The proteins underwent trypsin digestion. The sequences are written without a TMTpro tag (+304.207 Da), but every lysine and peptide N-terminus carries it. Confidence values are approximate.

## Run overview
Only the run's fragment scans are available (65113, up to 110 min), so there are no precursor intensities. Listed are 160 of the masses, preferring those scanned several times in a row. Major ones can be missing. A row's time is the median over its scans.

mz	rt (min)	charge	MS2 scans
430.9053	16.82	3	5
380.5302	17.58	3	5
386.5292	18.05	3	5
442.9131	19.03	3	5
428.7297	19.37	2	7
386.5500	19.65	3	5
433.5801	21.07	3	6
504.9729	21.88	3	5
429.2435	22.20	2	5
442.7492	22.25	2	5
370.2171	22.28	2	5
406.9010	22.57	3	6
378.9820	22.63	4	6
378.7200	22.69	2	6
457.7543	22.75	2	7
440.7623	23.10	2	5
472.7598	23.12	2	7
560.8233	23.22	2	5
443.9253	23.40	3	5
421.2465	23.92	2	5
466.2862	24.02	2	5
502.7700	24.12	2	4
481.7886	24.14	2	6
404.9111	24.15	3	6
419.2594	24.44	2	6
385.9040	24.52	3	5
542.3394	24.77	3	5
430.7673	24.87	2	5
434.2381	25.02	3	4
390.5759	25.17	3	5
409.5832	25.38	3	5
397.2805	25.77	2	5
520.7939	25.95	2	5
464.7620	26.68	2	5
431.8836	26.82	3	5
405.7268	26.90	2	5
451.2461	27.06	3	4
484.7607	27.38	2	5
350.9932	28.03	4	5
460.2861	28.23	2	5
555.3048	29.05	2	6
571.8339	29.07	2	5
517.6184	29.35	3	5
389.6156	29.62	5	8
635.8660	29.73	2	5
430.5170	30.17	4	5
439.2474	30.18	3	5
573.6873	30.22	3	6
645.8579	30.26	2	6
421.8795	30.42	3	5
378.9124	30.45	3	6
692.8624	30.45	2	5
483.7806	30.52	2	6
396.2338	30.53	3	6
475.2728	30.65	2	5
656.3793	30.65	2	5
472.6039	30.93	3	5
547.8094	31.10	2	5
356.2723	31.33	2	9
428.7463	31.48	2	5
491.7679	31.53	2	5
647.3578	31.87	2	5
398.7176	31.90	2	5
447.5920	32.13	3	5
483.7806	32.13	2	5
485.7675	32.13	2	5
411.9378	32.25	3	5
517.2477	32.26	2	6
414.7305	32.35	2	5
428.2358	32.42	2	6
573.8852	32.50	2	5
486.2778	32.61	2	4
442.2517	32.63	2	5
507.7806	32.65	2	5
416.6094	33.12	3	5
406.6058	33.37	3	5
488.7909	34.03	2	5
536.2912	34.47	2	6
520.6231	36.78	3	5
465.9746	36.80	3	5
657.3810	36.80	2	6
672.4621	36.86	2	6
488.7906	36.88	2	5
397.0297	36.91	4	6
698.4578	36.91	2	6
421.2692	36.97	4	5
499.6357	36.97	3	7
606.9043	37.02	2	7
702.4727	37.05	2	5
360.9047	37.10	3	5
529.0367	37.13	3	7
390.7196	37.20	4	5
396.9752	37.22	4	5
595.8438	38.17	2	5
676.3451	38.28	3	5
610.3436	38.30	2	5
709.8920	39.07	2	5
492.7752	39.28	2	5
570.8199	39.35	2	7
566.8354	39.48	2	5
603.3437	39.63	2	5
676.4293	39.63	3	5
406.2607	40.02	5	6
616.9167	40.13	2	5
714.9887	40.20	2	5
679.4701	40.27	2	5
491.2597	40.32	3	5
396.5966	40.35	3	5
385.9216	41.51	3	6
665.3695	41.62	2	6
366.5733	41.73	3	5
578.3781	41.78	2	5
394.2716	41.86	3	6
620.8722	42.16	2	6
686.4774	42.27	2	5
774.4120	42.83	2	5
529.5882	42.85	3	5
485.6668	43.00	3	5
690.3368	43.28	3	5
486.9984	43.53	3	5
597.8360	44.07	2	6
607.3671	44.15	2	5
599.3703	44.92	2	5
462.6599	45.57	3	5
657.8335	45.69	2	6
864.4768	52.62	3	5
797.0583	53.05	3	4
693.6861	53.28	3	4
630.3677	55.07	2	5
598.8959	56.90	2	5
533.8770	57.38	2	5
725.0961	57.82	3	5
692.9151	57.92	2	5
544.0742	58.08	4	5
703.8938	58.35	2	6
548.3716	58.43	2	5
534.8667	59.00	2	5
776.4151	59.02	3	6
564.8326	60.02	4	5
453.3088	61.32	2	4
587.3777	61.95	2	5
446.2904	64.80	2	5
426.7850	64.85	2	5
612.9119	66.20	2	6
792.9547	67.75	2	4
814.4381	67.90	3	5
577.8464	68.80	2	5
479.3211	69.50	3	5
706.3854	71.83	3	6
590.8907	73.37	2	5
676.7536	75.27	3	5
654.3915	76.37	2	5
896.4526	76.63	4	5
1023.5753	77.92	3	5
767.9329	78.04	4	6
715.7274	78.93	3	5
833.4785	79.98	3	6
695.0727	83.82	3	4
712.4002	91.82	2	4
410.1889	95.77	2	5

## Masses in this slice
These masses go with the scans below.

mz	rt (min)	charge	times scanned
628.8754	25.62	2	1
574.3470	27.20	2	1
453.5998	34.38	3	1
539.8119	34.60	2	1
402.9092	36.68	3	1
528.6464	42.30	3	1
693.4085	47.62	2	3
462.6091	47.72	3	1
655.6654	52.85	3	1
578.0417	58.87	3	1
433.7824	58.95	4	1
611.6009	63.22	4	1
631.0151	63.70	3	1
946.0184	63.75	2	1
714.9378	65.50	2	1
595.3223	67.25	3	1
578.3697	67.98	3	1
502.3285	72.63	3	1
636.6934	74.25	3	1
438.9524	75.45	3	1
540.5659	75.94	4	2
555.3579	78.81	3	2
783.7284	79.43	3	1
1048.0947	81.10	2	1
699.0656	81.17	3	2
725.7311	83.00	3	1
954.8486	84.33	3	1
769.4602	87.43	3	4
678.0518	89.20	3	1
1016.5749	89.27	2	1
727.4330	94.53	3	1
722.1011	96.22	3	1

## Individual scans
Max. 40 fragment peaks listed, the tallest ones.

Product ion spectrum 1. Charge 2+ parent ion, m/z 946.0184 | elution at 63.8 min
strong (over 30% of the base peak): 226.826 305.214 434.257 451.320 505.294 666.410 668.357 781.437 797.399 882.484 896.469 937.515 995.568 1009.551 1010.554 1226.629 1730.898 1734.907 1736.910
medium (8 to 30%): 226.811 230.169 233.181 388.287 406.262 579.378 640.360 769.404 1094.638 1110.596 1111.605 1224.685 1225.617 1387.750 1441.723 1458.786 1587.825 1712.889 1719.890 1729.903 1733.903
Possible sequences:
#1 EAYEVLTDSQK: 0.99
Ions assigned: y1 = 451.320; y2 = 579.378; y3 = 666.410; y4 = 781.437; y5 = 882.484; y6 = 995.568; y7 = 1094.638; b1 = 434.257; b2 = 505.294; b3 = 668.357; b4 = 797.399; b5 = 896.469; b6 = 1009.551; b7 = 1110.596; b8 = 1225.617; a1 = 406.262; a3 = 640.360; a4 = 769.404; tag ion = 305.214; b6 isotope = 1010.554; b7 isotope = 1111.605

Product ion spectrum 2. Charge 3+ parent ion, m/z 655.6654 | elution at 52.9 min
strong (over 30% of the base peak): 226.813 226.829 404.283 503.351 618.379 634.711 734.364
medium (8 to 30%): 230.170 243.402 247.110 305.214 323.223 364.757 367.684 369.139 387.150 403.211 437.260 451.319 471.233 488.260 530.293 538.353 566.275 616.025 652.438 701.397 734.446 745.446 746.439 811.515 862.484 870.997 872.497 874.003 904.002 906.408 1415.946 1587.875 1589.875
Possible sequences:
#1 VVDQQNAGDPAYRPM: 0.99
Ions assigned: y2 = 247.110; y3 = 403.211; y4 = 566.275; y6 = 734.364; y6^2+ = 367.684; y8 = 906.408; b1 = 404.283; b2 = 503.351; b3 = 618.379; b4 = 746.439; internal-PAYR = 488.260; tag ion = 305.214

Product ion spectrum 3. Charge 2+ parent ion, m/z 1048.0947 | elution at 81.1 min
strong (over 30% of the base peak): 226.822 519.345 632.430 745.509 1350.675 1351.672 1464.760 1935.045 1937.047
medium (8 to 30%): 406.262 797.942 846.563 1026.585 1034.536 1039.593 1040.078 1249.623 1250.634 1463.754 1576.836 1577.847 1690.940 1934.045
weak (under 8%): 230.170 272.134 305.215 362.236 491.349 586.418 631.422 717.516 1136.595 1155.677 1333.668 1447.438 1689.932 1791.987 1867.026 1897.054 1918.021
Possible sequences:
#1 TLLITGGTGSFGNAVLNR: 0.90
Ions assigned: y10 = 1034.536; y13 = 1249.623; y14 = 1350.675; y15 = 1463.754; y16 = 1576.836; y17 = 1689.932; b1 = 406.262; b2 = 519.345; b3 = 632.430; b4 = 745.509; b5 = 846.563; y2-NH3 = 272.134; y14-NH3 = 1333.668; b14-NH3 = 1577.847; a2 = 491.349; a4 = 717.516; precursor-NH3^2+ = 1039.593; tag ion = 305.215; y14 isotope = 1351.672

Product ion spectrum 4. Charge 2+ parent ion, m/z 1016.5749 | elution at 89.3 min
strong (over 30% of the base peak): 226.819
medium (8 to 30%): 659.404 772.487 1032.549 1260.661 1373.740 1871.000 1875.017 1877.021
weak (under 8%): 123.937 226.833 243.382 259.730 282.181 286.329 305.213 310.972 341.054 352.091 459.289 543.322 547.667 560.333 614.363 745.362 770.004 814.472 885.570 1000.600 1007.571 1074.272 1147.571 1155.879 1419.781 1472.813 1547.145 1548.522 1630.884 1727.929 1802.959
Possible sequences:
#1 PGTVLIDMSSIAPLASR: 0.99
Ions assigned: y5 = 543.322; y6 = 614.363; y8 = 814.472; y10 = 1032.549; y11 = 1147.571; y12 = 1260.661; y13 = 1373.740; y14 = 1472.813; y16 = 1630.884; b2 = 459.289; b3 = 560.333; b4 = 659.404; b5 = 772.487; b6 = 885.570; b7 = 1000.600; precursor-H2O^2+ = 1007.571; internal-IAP = 282.181; tag ion = 305.213

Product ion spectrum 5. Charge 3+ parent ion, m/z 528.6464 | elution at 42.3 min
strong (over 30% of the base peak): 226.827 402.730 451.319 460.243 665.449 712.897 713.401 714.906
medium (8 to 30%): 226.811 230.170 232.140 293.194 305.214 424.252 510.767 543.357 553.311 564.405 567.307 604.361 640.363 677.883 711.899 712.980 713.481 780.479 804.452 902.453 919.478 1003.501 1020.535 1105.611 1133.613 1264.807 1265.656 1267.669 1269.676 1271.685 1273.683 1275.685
Possible sequences:
#1 RVEDDTIK: 0.99
Ions assigned: y1 = 451.319; y2 = 564.405; y3 = 665.449; y4 = 780.479; b4 = 804.452; b4^2+ = 402.730; b5 = 919.478; b5^2+ = 460.243; b6 = 1020.535; b6^2+ = 510.767; b7 = 1133.613; b7^2+ = 567.307; y7-H2O = 1105.611; y7-H2O^2+ = 553.311; b2-NH3 = 543.357; b5-NH3 = 902.453; b6-NH3 = 1003.501; tag ion = 305.214

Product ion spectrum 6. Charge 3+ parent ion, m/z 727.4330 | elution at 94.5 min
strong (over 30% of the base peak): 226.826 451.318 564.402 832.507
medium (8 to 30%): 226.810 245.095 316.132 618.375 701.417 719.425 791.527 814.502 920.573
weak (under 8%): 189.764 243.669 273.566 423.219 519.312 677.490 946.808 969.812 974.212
Possible sequences:
#1 DVVTLPM(+15.99)ALENLLK: 0.99
Ions assigned: y1 = 451.318; y2 = 564.402; y3 = 677.490; y4 = 791.527; y5 = 920.573; b2 = 519.312; b3 = 618.375; b4 = 719.425; b5 = 832.507; b4-H2O = 701.417; b5-H2O = 814.502; internal-PM(+15.99) = 245.095; internal-PM(+15.99)A = 316.132

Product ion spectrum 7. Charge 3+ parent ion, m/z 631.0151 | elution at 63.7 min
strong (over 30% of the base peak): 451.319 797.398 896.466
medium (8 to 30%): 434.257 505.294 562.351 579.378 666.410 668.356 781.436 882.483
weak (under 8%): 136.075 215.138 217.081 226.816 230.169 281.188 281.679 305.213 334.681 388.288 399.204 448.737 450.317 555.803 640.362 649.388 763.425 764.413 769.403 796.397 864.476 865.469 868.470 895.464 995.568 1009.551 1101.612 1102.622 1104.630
The same neutral mass as scan 1, in a different charge state and at about the same time. Shared peaks include that scan's b5, b6, y1, y2, y3, y4, y5 and y6.
Possible sequences:
#1 EAYEVLTDSQK: 0.99
Ions assigned: y1 = 451.319; y2 = 579.378; y3 = 666.410; y4 = 781.436; y5 = 882.483; y6 = 995.568; b1 = 434.257; b2 = 505.294; b3 = 668.356; b4 = 797.398; b5 = 896.466; b6 = 1009.551; y2-NH3 = 562.351; y2-NH3^2+ = 281.679; y3-NH3 = 649.388; y4-H2O = 763.425; y4-NH3 = 764.413; y5-H2O = 864.476; a3 = 640.362; a4 = 769.403; a5 = 868.470; internal-LT = 215.138; internal-TD = 217.081; Y immonium = 136.075; tag ion = 305.213

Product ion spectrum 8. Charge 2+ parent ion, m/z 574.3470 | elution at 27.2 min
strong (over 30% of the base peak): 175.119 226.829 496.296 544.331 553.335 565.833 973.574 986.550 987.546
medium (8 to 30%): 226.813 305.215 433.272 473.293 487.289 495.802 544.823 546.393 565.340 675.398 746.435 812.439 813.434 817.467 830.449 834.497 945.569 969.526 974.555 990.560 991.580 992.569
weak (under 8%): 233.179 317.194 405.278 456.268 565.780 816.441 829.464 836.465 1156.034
Possible sequences:
#1 QIEAARR: 0.90
Ions assigned: y1 = 175.119; y4 = 473.293; b1 = 433.272; b3 = 675.398; b4 = 746.435; b5 = 817.467; b6 = 973.574; b6^2+ = 487.289; y4-NH3 = 456.268; a1 = 405.278; precursor-H2O^2+ = 565.340; precursor-NH3^2+ = 565.833; tag ion = 305.215

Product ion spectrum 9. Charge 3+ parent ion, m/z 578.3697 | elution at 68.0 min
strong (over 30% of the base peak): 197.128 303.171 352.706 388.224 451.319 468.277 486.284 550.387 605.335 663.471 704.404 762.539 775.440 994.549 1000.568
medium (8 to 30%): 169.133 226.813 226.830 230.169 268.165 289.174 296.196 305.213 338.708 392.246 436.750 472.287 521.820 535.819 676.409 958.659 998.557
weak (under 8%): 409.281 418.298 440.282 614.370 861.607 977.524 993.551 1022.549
Possible sequences:
#1 YHVAPVVLVK: 0.99
Ions assigned: y1 = 451.319; y2 = 550.387; y3 = 663.471; y4 = 762.539; y5 = 861.607; y6 = 958.659; b1 = 468.277; b2 = 605.335; b2^2+ = 303.171; b3 = 704.404; b3^2+ = 352.706; b4 = 775.440; b4^2+ = 388.224; b5^2+ = 436.750; b6^2+ = 486.284; b7^2+ = 535.819; a1 = 440.282; a3 = 676.409; internal-PV-CO = 169.133; internal-PV = 197.128; internal-VAP = 268.165; internal-PVV = 296.196; internal-PVVL = 409.281; tag ion = 305.213

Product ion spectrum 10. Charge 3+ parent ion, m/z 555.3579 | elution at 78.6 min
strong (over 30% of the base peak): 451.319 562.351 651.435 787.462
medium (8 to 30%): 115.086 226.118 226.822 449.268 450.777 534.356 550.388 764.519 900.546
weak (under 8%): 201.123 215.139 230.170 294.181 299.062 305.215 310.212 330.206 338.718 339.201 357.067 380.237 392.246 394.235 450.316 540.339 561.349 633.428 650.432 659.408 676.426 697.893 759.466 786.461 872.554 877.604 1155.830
Possible sequences:
#1 SGLPQLITVK: 0.99
Ions assigned: y1 = 451.319; y2 = 550.388; y3 = 651.435; y4 = 764.519; y5 = 877.604; b1 = 392.246; b2 = 449.268; b3 = 562.351; b4 = 659.408; b5 = 787.462; b6 = 900.546; y3-H2O = 633.428; a3 = 534.356; a5 = 759.466; a6 = 872.554; internal-TV = 201.123; internal-IT = 215.139; internal-PQ = 226.118; internal-LPQ = 339.201; tag ion = 305.215

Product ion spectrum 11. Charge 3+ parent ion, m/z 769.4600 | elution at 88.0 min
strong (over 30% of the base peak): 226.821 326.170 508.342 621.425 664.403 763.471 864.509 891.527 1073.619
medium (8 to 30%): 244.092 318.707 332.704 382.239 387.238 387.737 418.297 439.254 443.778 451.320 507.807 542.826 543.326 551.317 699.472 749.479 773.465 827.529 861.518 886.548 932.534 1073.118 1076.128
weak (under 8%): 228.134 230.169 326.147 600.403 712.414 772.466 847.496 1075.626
Possible sequences:
#1 M(+15.99)VIVQPLDLLN(+0.98)QIGK: 0.85
#2 M(+15.99)VIVQPLDLLNQ(+0.98)IGK: 0.15
Same sequence; the site is what is uncertain.
Ions assigned for the first candidate: y1 = 451.320; y2 = 508.342; y3 = 621.425; y4 = 749.479; y5 = 864.509; b2 = 551.317; b3 = 664.403; b4 = 763.471; b5 = 891.527; b3-CH4SO = 600.403; b4-CH4SO = 699.472; b5-CH4SO = 827.529; internal-VQ = 228.134; internal-N(+0.98)Q = 244.092; internal-PLD = 326.170; internal-PLDL = 439.254

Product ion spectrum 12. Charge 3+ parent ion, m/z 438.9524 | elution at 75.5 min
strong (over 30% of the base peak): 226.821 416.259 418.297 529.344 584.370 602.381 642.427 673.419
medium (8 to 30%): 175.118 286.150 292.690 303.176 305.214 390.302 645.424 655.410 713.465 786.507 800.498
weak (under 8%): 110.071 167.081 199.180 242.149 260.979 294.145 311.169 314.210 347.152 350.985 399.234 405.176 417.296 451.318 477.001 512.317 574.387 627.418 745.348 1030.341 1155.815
Possible sequences:
#1 LPSAIILQR: 0.99
Ions assigned: y1 = 175.118; y2 = 303.176; y3 = 416.259; y4 = 529.344; y5 = 642.427; y6 = 713.465; y7 = 800.498; b1 = 418.297; b3 = 602.381; b4 = 673.419; b5 = 786.507; y2-NH3 = 286.150; y3-NH3 = 399.234; y4-NH3 = 512.317; b3-H2O = 584.370; b4-H2O = 655.410; a1 = 390.302; a3 = 574.387; a4 = 645.424; internal-LQ = 242.149; tag ion = 305.214

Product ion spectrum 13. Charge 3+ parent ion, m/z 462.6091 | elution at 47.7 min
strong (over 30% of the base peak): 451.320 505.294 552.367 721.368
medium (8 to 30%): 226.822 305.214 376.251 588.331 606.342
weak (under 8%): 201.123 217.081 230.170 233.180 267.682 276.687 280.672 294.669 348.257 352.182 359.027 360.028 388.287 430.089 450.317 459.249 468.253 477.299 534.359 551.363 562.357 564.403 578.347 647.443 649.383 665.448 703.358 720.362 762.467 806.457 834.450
Possible sequences:
#1 AETDLTK: 0.99
Ions assigned: y1 = 451.320; y2 = 552.367; y2^2+ = 276.687; y3 = 665.448; b1 = 376.251; b2 = 505.294; b3 = 606.342; b4 = 721.368; b5 = 834.450; y2-H2O = 534.359; y2-H2O^2+ = 267.682; y3-H2O = 647.443; y4-H2O = 762.467; b3-H2O = 588.331; b4-H2O = 703.358; a1 = 348.257; a2 = 477.299; a3 = 578.347; a5 = 806.457; internal-TD = 217.081; tag ion = 305.214

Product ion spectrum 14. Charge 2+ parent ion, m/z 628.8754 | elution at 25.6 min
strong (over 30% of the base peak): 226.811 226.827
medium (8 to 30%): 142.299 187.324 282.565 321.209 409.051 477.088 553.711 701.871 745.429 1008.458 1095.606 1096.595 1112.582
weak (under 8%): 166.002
Possible sequences: no confident match

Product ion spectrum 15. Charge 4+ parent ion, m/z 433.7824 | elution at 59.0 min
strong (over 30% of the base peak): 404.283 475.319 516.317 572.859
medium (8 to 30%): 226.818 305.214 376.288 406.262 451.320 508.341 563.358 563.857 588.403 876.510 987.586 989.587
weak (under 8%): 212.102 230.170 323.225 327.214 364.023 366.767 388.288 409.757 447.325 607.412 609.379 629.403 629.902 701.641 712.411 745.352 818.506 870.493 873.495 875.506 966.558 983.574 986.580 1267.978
Possible sequences:
#1 VAIIGRPNVGK: 0.99
Ions assigned: y1 = 451.320; y2 = 508.341; y3 = 607.412; y5 = 818.506; y5^2+ = 409.757; y7^2+ = 516.317; y8^2+ = 572.859; y9^2+ = 629.403; b1 = 404.283; b2 = 475.319; b3 = 588.403; b8^2+ = 563.358; a1 = 376.288; a2 = 447.325; internal-PN = 212.102; internal-IGR = 327.214; tag ion = 305.214; b8^2+ isotope = 563.857; y9^2+ isotope = 629.902

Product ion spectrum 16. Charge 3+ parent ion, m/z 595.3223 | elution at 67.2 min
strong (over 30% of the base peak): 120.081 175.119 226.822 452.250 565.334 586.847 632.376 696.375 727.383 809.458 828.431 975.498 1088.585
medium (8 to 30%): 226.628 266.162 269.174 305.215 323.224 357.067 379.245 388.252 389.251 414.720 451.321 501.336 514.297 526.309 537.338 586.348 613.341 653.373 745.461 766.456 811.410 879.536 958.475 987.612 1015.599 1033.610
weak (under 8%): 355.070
Possible sequences:
#1 M(+15.99)IMLFTNSHTIR: 0.99
Ions assigned: y1 = 175.119; y3 = 389.251; y4 = 526.309; y5 = 613.341; y6 = 727.383; y7 = 828.431; y7^2+ = 414.720; y8 = 975.498; y9 = 1088.585; b1 = 452.250; b2 = 565.334; b3 = 696.375; b4 = 809.458; y7-NH3 = 811.410; y8-NH3 = 958.475; b2-CH4SO = 501.336; b3-CH4SO = 632.376; b4-CH4SO = 745.461; a2 = 537.338; F immonium = 120.081; tag ion = 305.215

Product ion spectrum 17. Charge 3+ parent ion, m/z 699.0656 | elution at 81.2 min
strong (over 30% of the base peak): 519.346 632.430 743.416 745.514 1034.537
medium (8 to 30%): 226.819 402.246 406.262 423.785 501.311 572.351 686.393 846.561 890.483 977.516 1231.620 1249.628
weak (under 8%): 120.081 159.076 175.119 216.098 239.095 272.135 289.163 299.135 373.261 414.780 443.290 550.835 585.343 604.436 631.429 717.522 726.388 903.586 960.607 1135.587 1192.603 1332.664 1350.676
The same neutral mass as scan 3, at another charge and at about the same time. Shared peaks include scan 3's b1, b2, b3, b4, b5, y10, y13 and y14.
Possible sequences:
#1 TLLITGGTGSFGNAVLNR: 0.99
Ions assigned: y1 = 175.119; y2 = 289.163; y3 = 402.246; y4 = 501.311; y5 = 572.351; y6 = 686.393; y7 = 743.416; y8 = 890.483; y9 = 977.516; y10 = 1034.537; y11 = 1135.587; y12 = 1192.603; y13 = 1249.628; y14 = 1350.676; b1 = 406.262; b2 = 519.346; b3 = 632.430; b4 = 745.514; b5 = 846.561; b6 = 903.586; b7 = 960.607; y2-NH3 = 272.135; y7-NH3 = 726.388; y13-H2O = 1231.620; y14-H2O = 1332.664; a3 = 604.436; a4 = 717.522; internal-TG = 159.076; internal-TGG = 216.098; F immonium = 120.081

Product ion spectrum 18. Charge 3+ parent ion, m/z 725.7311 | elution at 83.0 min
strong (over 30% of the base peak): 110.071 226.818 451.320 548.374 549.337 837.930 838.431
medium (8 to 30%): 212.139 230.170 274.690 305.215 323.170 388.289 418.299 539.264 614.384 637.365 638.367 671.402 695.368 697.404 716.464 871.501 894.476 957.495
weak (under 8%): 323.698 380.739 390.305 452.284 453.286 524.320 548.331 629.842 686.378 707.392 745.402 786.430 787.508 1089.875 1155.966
Possible sequences:
#1 LMPPQFSLGNDGYK: 0.99
Ions assigned: y1 = 451.320; y2 = 614.384; y3 = 671.402; y4 = 786.430; y6 = 957.495; b1 = 418.299; b2 = 549.337; b5 = 871.501; a1 = 390.305; internal-PPQ = 323.170; tag ion = 305.215

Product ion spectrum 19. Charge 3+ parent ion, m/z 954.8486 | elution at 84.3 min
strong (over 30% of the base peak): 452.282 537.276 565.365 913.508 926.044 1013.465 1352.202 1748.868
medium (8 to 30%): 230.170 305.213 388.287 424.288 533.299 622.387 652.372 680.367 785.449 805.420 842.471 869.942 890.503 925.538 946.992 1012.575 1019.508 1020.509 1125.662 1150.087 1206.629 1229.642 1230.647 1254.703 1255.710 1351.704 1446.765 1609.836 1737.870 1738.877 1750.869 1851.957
Possible sequences:
#1 FIGYGAVLEYKPYTDTNFR: 0.99
Ions assigned: y4 = 537.276; y8 = 1013.465; y11 = 1737.870; b1 = 452.282; b2 = 565.365; b3 = 622.387; b4 = 785.449; b5 = 842.471; b6 = 913.508; b7 = 1012.575; b8 = 1125.662; b9 = 1254.703; b11^2+ = 925.538; a1 = 424.288; tag ion = 305.213; b11^2+ isotope = 926.044; b9 isotope = 1255.710; y11 isotope = 1738.877
Likely co-fragmented peptide: GGNFPLPLQFNNMR (2+, m/z 955.01): b3 = 533.299; b4 = 680.367; b6 = 890.503; y8 = 1019.508; y10 = 1229.642

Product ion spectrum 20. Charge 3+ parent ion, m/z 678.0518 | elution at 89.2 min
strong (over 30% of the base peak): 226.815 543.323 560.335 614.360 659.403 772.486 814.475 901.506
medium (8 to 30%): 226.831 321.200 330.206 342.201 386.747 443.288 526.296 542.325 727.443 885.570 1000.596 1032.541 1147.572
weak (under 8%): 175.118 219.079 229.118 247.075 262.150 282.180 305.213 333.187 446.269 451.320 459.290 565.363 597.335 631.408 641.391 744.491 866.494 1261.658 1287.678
Same neutral mass as scan 4, in a different charge state and at about the same time. The peaks in common include that scan's b5, b6, b7, y5, y6, y8, y10 and y11.
Possible sequences:
#1 PGTVLIDMSSIAPLASR: 0.99
Ions assigned: y1 = 175.118; y2 = 262.150; y3 = 333.187; y4 = 446.269; y5 = 543.323; y6 = 614.360; y7 = 727.443; y8 = 814.475; y9 = 901.506; y10 = 1032.541; y11 = 1147.572; b2 = 459.290; b3 = 560.335; b4 = 659.403; b5 = 772.486; b6 = 885.570; b7 = 1000.596; y5-NH3 = 526.296; y6-NH3 = 597.335; b3-H2O = 542.325; b4-H2O = 641.391; b10-H2O = 1287.678; a4 = 631.408; a5 = 744.491; internal-MS = 219.079; internal-ID = 229.118; internal-DM = 247.075; internal-IAP = 282.180; internal-LID = 342.201; tag ion = 305.213

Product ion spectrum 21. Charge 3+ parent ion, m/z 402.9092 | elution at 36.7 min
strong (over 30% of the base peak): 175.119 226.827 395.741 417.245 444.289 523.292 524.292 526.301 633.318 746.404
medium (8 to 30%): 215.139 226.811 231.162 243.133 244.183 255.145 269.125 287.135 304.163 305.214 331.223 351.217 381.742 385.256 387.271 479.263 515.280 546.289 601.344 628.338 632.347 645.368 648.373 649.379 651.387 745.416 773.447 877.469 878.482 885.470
Possible sequences:
#1 RISEIER: 0.98
Ions assigned: y1 = 175.119; y2 = 304.163; y3 = 417.245; y4 = 546.289; y5 = 633.318; y6 = 746.404; b1^2+ = 231.162; b3^2+ = 331.223; b4^2+ = 395.741; y2-NH3 = 287.135; b4-NH3 = 773.447; tag ion = 305.214

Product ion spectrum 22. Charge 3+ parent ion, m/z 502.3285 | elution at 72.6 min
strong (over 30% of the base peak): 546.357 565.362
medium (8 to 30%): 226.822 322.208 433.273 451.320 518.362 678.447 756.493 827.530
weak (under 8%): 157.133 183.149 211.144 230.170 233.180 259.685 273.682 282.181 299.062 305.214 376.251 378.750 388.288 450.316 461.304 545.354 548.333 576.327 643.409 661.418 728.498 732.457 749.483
Possible sequences:
#1 AGIPLALNK: 0.99
Ions assigned: y1 = 451.320; y2 = 565.362; y3 = 678.447; y4 = 749.483; b1 = 376.251; b2 = 433.273; b3 = 546.357; b4 = 643.409; b5 = 756.493; b6 = 827.530; y2-NH3 = 548.333; y3-NH3 = 661.418; y4-NH3 = 732.457; a3 = 518.362; a5 = 728.498; internal-IP-CO = 183.149; internal-IP = 211.144; internal-PLA = 282.181; tag ion = 305.214

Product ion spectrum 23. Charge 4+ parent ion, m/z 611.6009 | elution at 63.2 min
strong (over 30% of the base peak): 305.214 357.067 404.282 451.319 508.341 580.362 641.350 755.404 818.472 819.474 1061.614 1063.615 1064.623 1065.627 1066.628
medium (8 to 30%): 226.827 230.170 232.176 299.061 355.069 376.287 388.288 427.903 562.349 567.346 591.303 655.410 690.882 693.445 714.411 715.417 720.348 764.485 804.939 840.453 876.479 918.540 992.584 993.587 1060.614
Possible sequences:
#1 GNDEEKVEVAALEK: 0.99
Ions assigned: y1 = 451.319; y2 = 580.362; y3 = 693.445; y4 = 764.485; b3 = 591.303; b4 = 720.348; b6^2+ = 641.350; b7^2+ = 690.882; b8^2+ = 755.404; b9^2+ = 804.939; b10^2+ = 840.453; y2-H2O = 562.349; y11-NH3^2+ = 918.540; tag ion = 305.214

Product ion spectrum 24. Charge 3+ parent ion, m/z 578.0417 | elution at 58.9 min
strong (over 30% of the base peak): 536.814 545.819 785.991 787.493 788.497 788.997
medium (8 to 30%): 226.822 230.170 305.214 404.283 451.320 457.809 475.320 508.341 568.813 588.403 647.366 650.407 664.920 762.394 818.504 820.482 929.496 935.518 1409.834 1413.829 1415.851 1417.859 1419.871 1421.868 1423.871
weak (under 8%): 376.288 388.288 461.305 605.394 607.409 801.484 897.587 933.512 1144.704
Same neutral mass as scan 15, at another charge and at about the same time. Shared peaks include that scan's b1, b2, b3, y1, y2, y3 and y5.
Possible sequences:
#1 VAIIGRPNVGK: 0.99
Ions assigned: y1 = 451.320; y2 = 508.341; y3 = 607.409; y5 = 818.504; y8 = 1144.704; y10^2+ = 664.920; b1 = 404.283; b2 = 475.320; b3 = 588.403; b6^2+ = 457.809; y5-NH3 = 801.484; b6-NH3 = 897.587; a1 = 376.288; tag ion = 305.214

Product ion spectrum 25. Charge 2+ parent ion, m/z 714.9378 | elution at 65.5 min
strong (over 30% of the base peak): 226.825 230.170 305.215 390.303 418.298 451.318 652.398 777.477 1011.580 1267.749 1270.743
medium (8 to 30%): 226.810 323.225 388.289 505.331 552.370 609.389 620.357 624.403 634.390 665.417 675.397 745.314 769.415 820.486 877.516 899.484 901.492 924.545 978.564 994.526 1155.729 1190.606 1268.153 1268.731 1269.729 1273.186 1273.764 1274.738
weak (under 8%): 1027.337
Possible sequences:
#1 ISFPAGTK: 0.99
Ions assigned: y1 = 451.318; y2 = 552.370; y3 = 609.389; y5 = 777.477; y6 = 924.545; y7 = 1011.580; b1 = 418.298; b2 = 505.331; b3 = 652.398; b5 = 820.486; b6 = 877.516; b7 = 978.564; b3-H2O = 634.390; a1 = 390.303; a3 = 624.403; tag ion = 305.215

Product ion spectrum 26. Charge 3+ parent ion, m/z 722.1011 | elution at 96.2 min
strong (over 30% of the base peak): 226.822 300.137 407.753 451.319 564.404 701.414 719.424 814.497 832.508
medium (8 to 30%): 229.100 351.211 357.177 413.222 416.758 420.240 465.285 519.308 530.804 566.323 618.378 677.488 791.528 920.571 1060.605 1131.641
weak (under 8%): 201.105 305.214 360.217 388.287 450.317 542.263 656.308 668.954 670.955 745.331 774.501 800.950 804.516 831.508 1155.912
Compared with scan 6, the neutral mass is about 16.00 Da lighter. Recurring here: scan 6's b3, b4, b5, y1, y2, y3, y4 and y5.
Possible sequences:
#1 DVVTLPMALENLLK: 0.99
Ions assigned: y1 = 451.319; y2 = 564.404; y3 = 677.488; y4 = 791.528; y5 = 920.571; b1 = 420.240; b2 = 519.308; b3 = 618.378; b4 = 719.424; b5 = 832.508; b7 = 1060.605; b8 = 1131.641; y4-NH3 = 774.501; b4-H2O = 701.414; b5-H2O = 814.497; a5 = 804.516; internal-PM-CO = 201.105; internal-PM = 229.100; internal-PMA = 300.137; internal-LEN = 357.177; internal-LPMA = 413.222; internal-PMALE = 542.263; internal-PMALEN = 656.308; tag ion = 305.214

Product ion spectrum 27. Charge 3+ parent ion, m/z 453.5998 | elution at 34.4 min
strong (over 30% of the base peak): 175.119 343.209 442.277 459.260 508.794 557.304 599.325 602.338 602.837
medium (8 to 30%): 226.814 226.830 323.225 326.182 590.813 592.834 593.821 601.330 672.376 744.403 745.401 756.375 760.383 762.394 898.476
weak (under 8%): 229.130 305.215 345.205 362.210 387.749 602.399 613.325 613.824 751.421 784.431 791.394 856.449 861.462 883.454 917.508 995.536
Possible sequences:
#1 RNNIDVPAR: 0.99
Ions assigned: y1 = 175.119; y3 = 343.209; y4 = 442.277; y5 = 557.304; y7 = 784.431; y8 = 898.476; b3^2+ = 345.205; b5 = 917.508; b5^2+ = 459.260; b6^2+ = 508.794; b8^2+ = 592.834; y2-NH3 = 229.130; y3-NH3 = 326.182; b3-NH3 = 672.376; tag ion = 305.215

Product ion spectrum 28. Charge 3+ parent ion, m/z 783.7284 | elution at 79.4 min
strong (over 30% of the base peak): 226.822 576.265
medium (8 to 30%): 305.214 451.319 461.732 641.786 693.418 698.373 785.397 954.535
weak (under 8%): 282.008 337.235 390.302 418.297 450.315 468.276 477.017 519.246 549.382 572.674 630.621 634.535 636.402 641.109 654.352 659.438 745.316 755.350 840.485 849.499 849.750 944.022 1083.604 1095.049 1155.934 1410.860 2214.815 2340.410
Possible sequences:
#1 YWMHN(+0.98)NMLNFGGQK: 0.90
#2 YWMHNN(+0.98)MLNFGGQK: 0.10
Same sequence; the site is what is uncertain.
Ions assigned for the first candidate: y1 = 451.319; y3 = 636.402; y4 = 693.418; y5 = 840.485; y6 = 954.535; b1 = 468.276; b2 = 654.352; b3 = 785.397; b4^2+ = 461.732; b5^2+ = 519.246; b6^2+ = 576.265; b7^2+ = 641.786; b9^2+ = 755.350; tag ion = 305.214

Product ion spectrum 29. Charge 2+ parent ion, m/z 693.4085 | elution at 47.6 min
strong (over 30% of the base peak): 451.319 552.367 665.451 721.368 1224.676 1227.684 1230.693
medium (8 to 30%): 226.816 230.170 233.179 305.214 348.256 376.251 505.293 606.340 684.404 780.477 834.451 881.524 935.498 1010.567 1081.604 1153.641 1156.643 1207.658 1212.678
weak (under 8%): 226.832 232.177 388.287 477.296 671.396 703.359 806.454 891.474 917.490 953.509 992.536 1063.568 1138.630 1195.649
Same neutral mass as scan 13, at another charge and at about the same time. Recurring here: scan 13's b1, b2, b3, b4, b5, y1, y2 and y3.
Possible sequences:
#1 AETDLTK: 0.99
Ions assigned: y1 = 451.319; y2 = 552.367; y3 = 665.451; y4 = 780.477; y5 = 881.524; y6 = 1010.567; b1 = 376.251; b2 = 505.293; b3 = 606.340; b4 = 721.368; b5 = 834.451; b6 = 935.498; b4-H2O = 703.359; b6-H2O = 917.490; a1 = 348.256; a2 = 477.296; a5 = 806.454; precursor-H2O^2+ = 684.404; tag ion = 305.214

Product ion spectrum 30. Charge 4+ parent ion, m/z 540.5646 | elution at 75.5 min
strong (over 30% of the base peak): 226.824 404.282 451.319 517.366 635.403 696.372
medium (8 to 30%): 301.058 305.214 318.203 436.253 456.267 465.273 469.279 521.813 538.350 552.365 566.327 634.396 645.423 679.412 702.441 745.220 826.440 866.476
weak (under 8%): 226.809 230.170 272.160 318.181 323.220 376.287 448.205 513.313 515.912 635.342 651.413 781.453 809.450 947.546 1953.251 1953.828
Possible sequences:
#1 VIQGTSGLFVAM(+15.99)PSK: 0.99
Ions assigned: y1 = 451.319; y2 = 538.350; y3 = 635.403; y3^2+ = 318.203; b1 = 404.282; b2 = 517.366; b3 = 645.423; b4 = 702.441; b7 = 947.546; a1 = 376.287; internal-GLF = 318.181; tag ion = 305.214

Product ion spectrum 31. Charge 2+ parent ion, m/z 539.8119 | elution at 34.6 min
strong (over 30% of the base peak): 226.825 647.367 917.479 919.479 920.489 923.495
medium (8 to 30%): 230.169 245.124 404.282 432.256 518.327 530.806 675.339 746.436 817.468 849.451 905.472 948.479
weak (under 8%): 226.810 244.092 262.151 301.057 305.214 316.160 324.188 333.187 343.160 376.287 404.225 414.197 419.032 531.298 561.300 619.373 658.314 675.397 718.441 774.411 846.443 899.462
Possible sequences:
#1 VNEVASR: 0.99
Ions assigned: y2 = 262.151; y3 = 333.187; y4 = 432.256; y5 = 561.300; y6 = 675.339; b1 = 404.282; b2 = 518.327; b3 = 647.367; b4 = 746.436; b5 = 817.468; y2-NH3 = 245.124; y3-NH3 = 316.160; y6-NH3 = 658.314; a1 = 376.287; a3 = 619.373; a4 = 718.441; precursor-H2O^2+ = 530.806; precursor-NH3^2+ = 531.298; internal-NEV = 343.160; internal-NEVA = 414.197; tag ion = 305.214

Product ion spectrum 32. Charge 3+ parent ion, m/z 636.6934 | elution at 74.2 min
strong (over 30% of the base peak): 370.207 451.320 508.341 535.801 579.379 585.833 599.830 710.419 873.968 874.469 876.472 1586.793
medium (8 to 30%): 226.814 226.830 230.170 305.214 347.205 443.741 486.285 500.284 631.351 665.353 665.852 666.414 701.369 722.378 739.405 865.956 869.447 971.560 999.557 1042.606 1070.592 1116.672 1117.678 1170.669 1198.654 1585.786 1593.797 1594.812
Possible sequences:
#1 RYDFLAQMAGK: 0.99
Ions assigned: y1 = 451.320; y2 = 508.341; y3 = 579.379; y4 = 710.419; b3 = 739.405; b3^2+ = 370.207; b4^2+ = 443.741; b5 = 999.557; b5^2+ = 500.284; b6 = 1070.592; b6^2+ = 535.801; b7 = 1198.654; b7^2+ = 599.830; b8^2+ = 665.353; b3-NH3 = 722.378; b4-NH3 = 869.447; a5 = 971.560; a6 = 1042.606; tag ion = 305.214; b8^2+ isotope = 665.852

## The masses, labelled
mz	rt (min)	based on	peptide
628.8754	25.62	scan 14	unknown
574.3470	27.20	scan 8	QIEAARR
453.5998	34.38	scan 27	RNNIDVPAR
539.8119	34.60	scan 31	VNEVASR
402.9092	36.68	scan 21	RISEIER
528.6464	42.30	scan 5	RVEDDTIK
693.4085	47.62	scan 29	AETDLTK
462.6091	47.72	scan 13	AETDLTK
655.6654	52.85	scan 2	VVDQQNAGDPAYRPM
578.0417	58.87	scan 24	VAIIGRPNVGK
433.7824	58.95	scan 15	VAIIGRPNVGK
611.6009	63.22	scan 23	GNDEEKVEVAALEK
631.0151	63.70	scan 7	EAYEVLTDSQK
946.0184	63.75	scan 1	EAYEVLTDSQK
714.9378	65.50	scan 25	ISFPAGTK
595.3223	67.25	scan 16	M(+15.99)IMLFTNSHTIR
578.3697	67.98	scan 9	YHVAPVVLVK
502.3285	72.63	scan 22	AGIPLALNK
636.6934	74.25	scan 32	RYDFLAQMAGK
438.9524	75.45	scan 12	LPSAIILQR
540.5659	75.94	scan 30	VIQGTSGLFVAM(+15.99)PSK
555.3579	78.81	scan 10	SGLPQLITVK
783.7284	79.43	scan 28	YWMHN(+0.98)NMLNFGGQK (site uncertain)
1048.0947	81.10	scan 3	TLLITGGTGSFGNAVLNR
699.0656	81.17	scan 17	TLLITGGTGSFGNAVLNR
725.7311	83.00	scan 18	LMPPQFSLGNDGYK
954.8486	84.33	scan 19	FIGYGAVLEYKPYTDTNFR
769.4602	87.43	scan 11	M(+15.99)VIVQPLDLLN(+0.98)QIGK (site uncertain)
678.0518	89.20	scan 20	PGTVLIDMSSIAPLASR
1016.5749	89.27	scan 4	PGTVLIDMSSIAPLASR
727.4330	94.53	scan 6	DVVTLPM(+15.99)ALENLLK
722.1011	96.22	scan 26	DVVTLPMALENLLK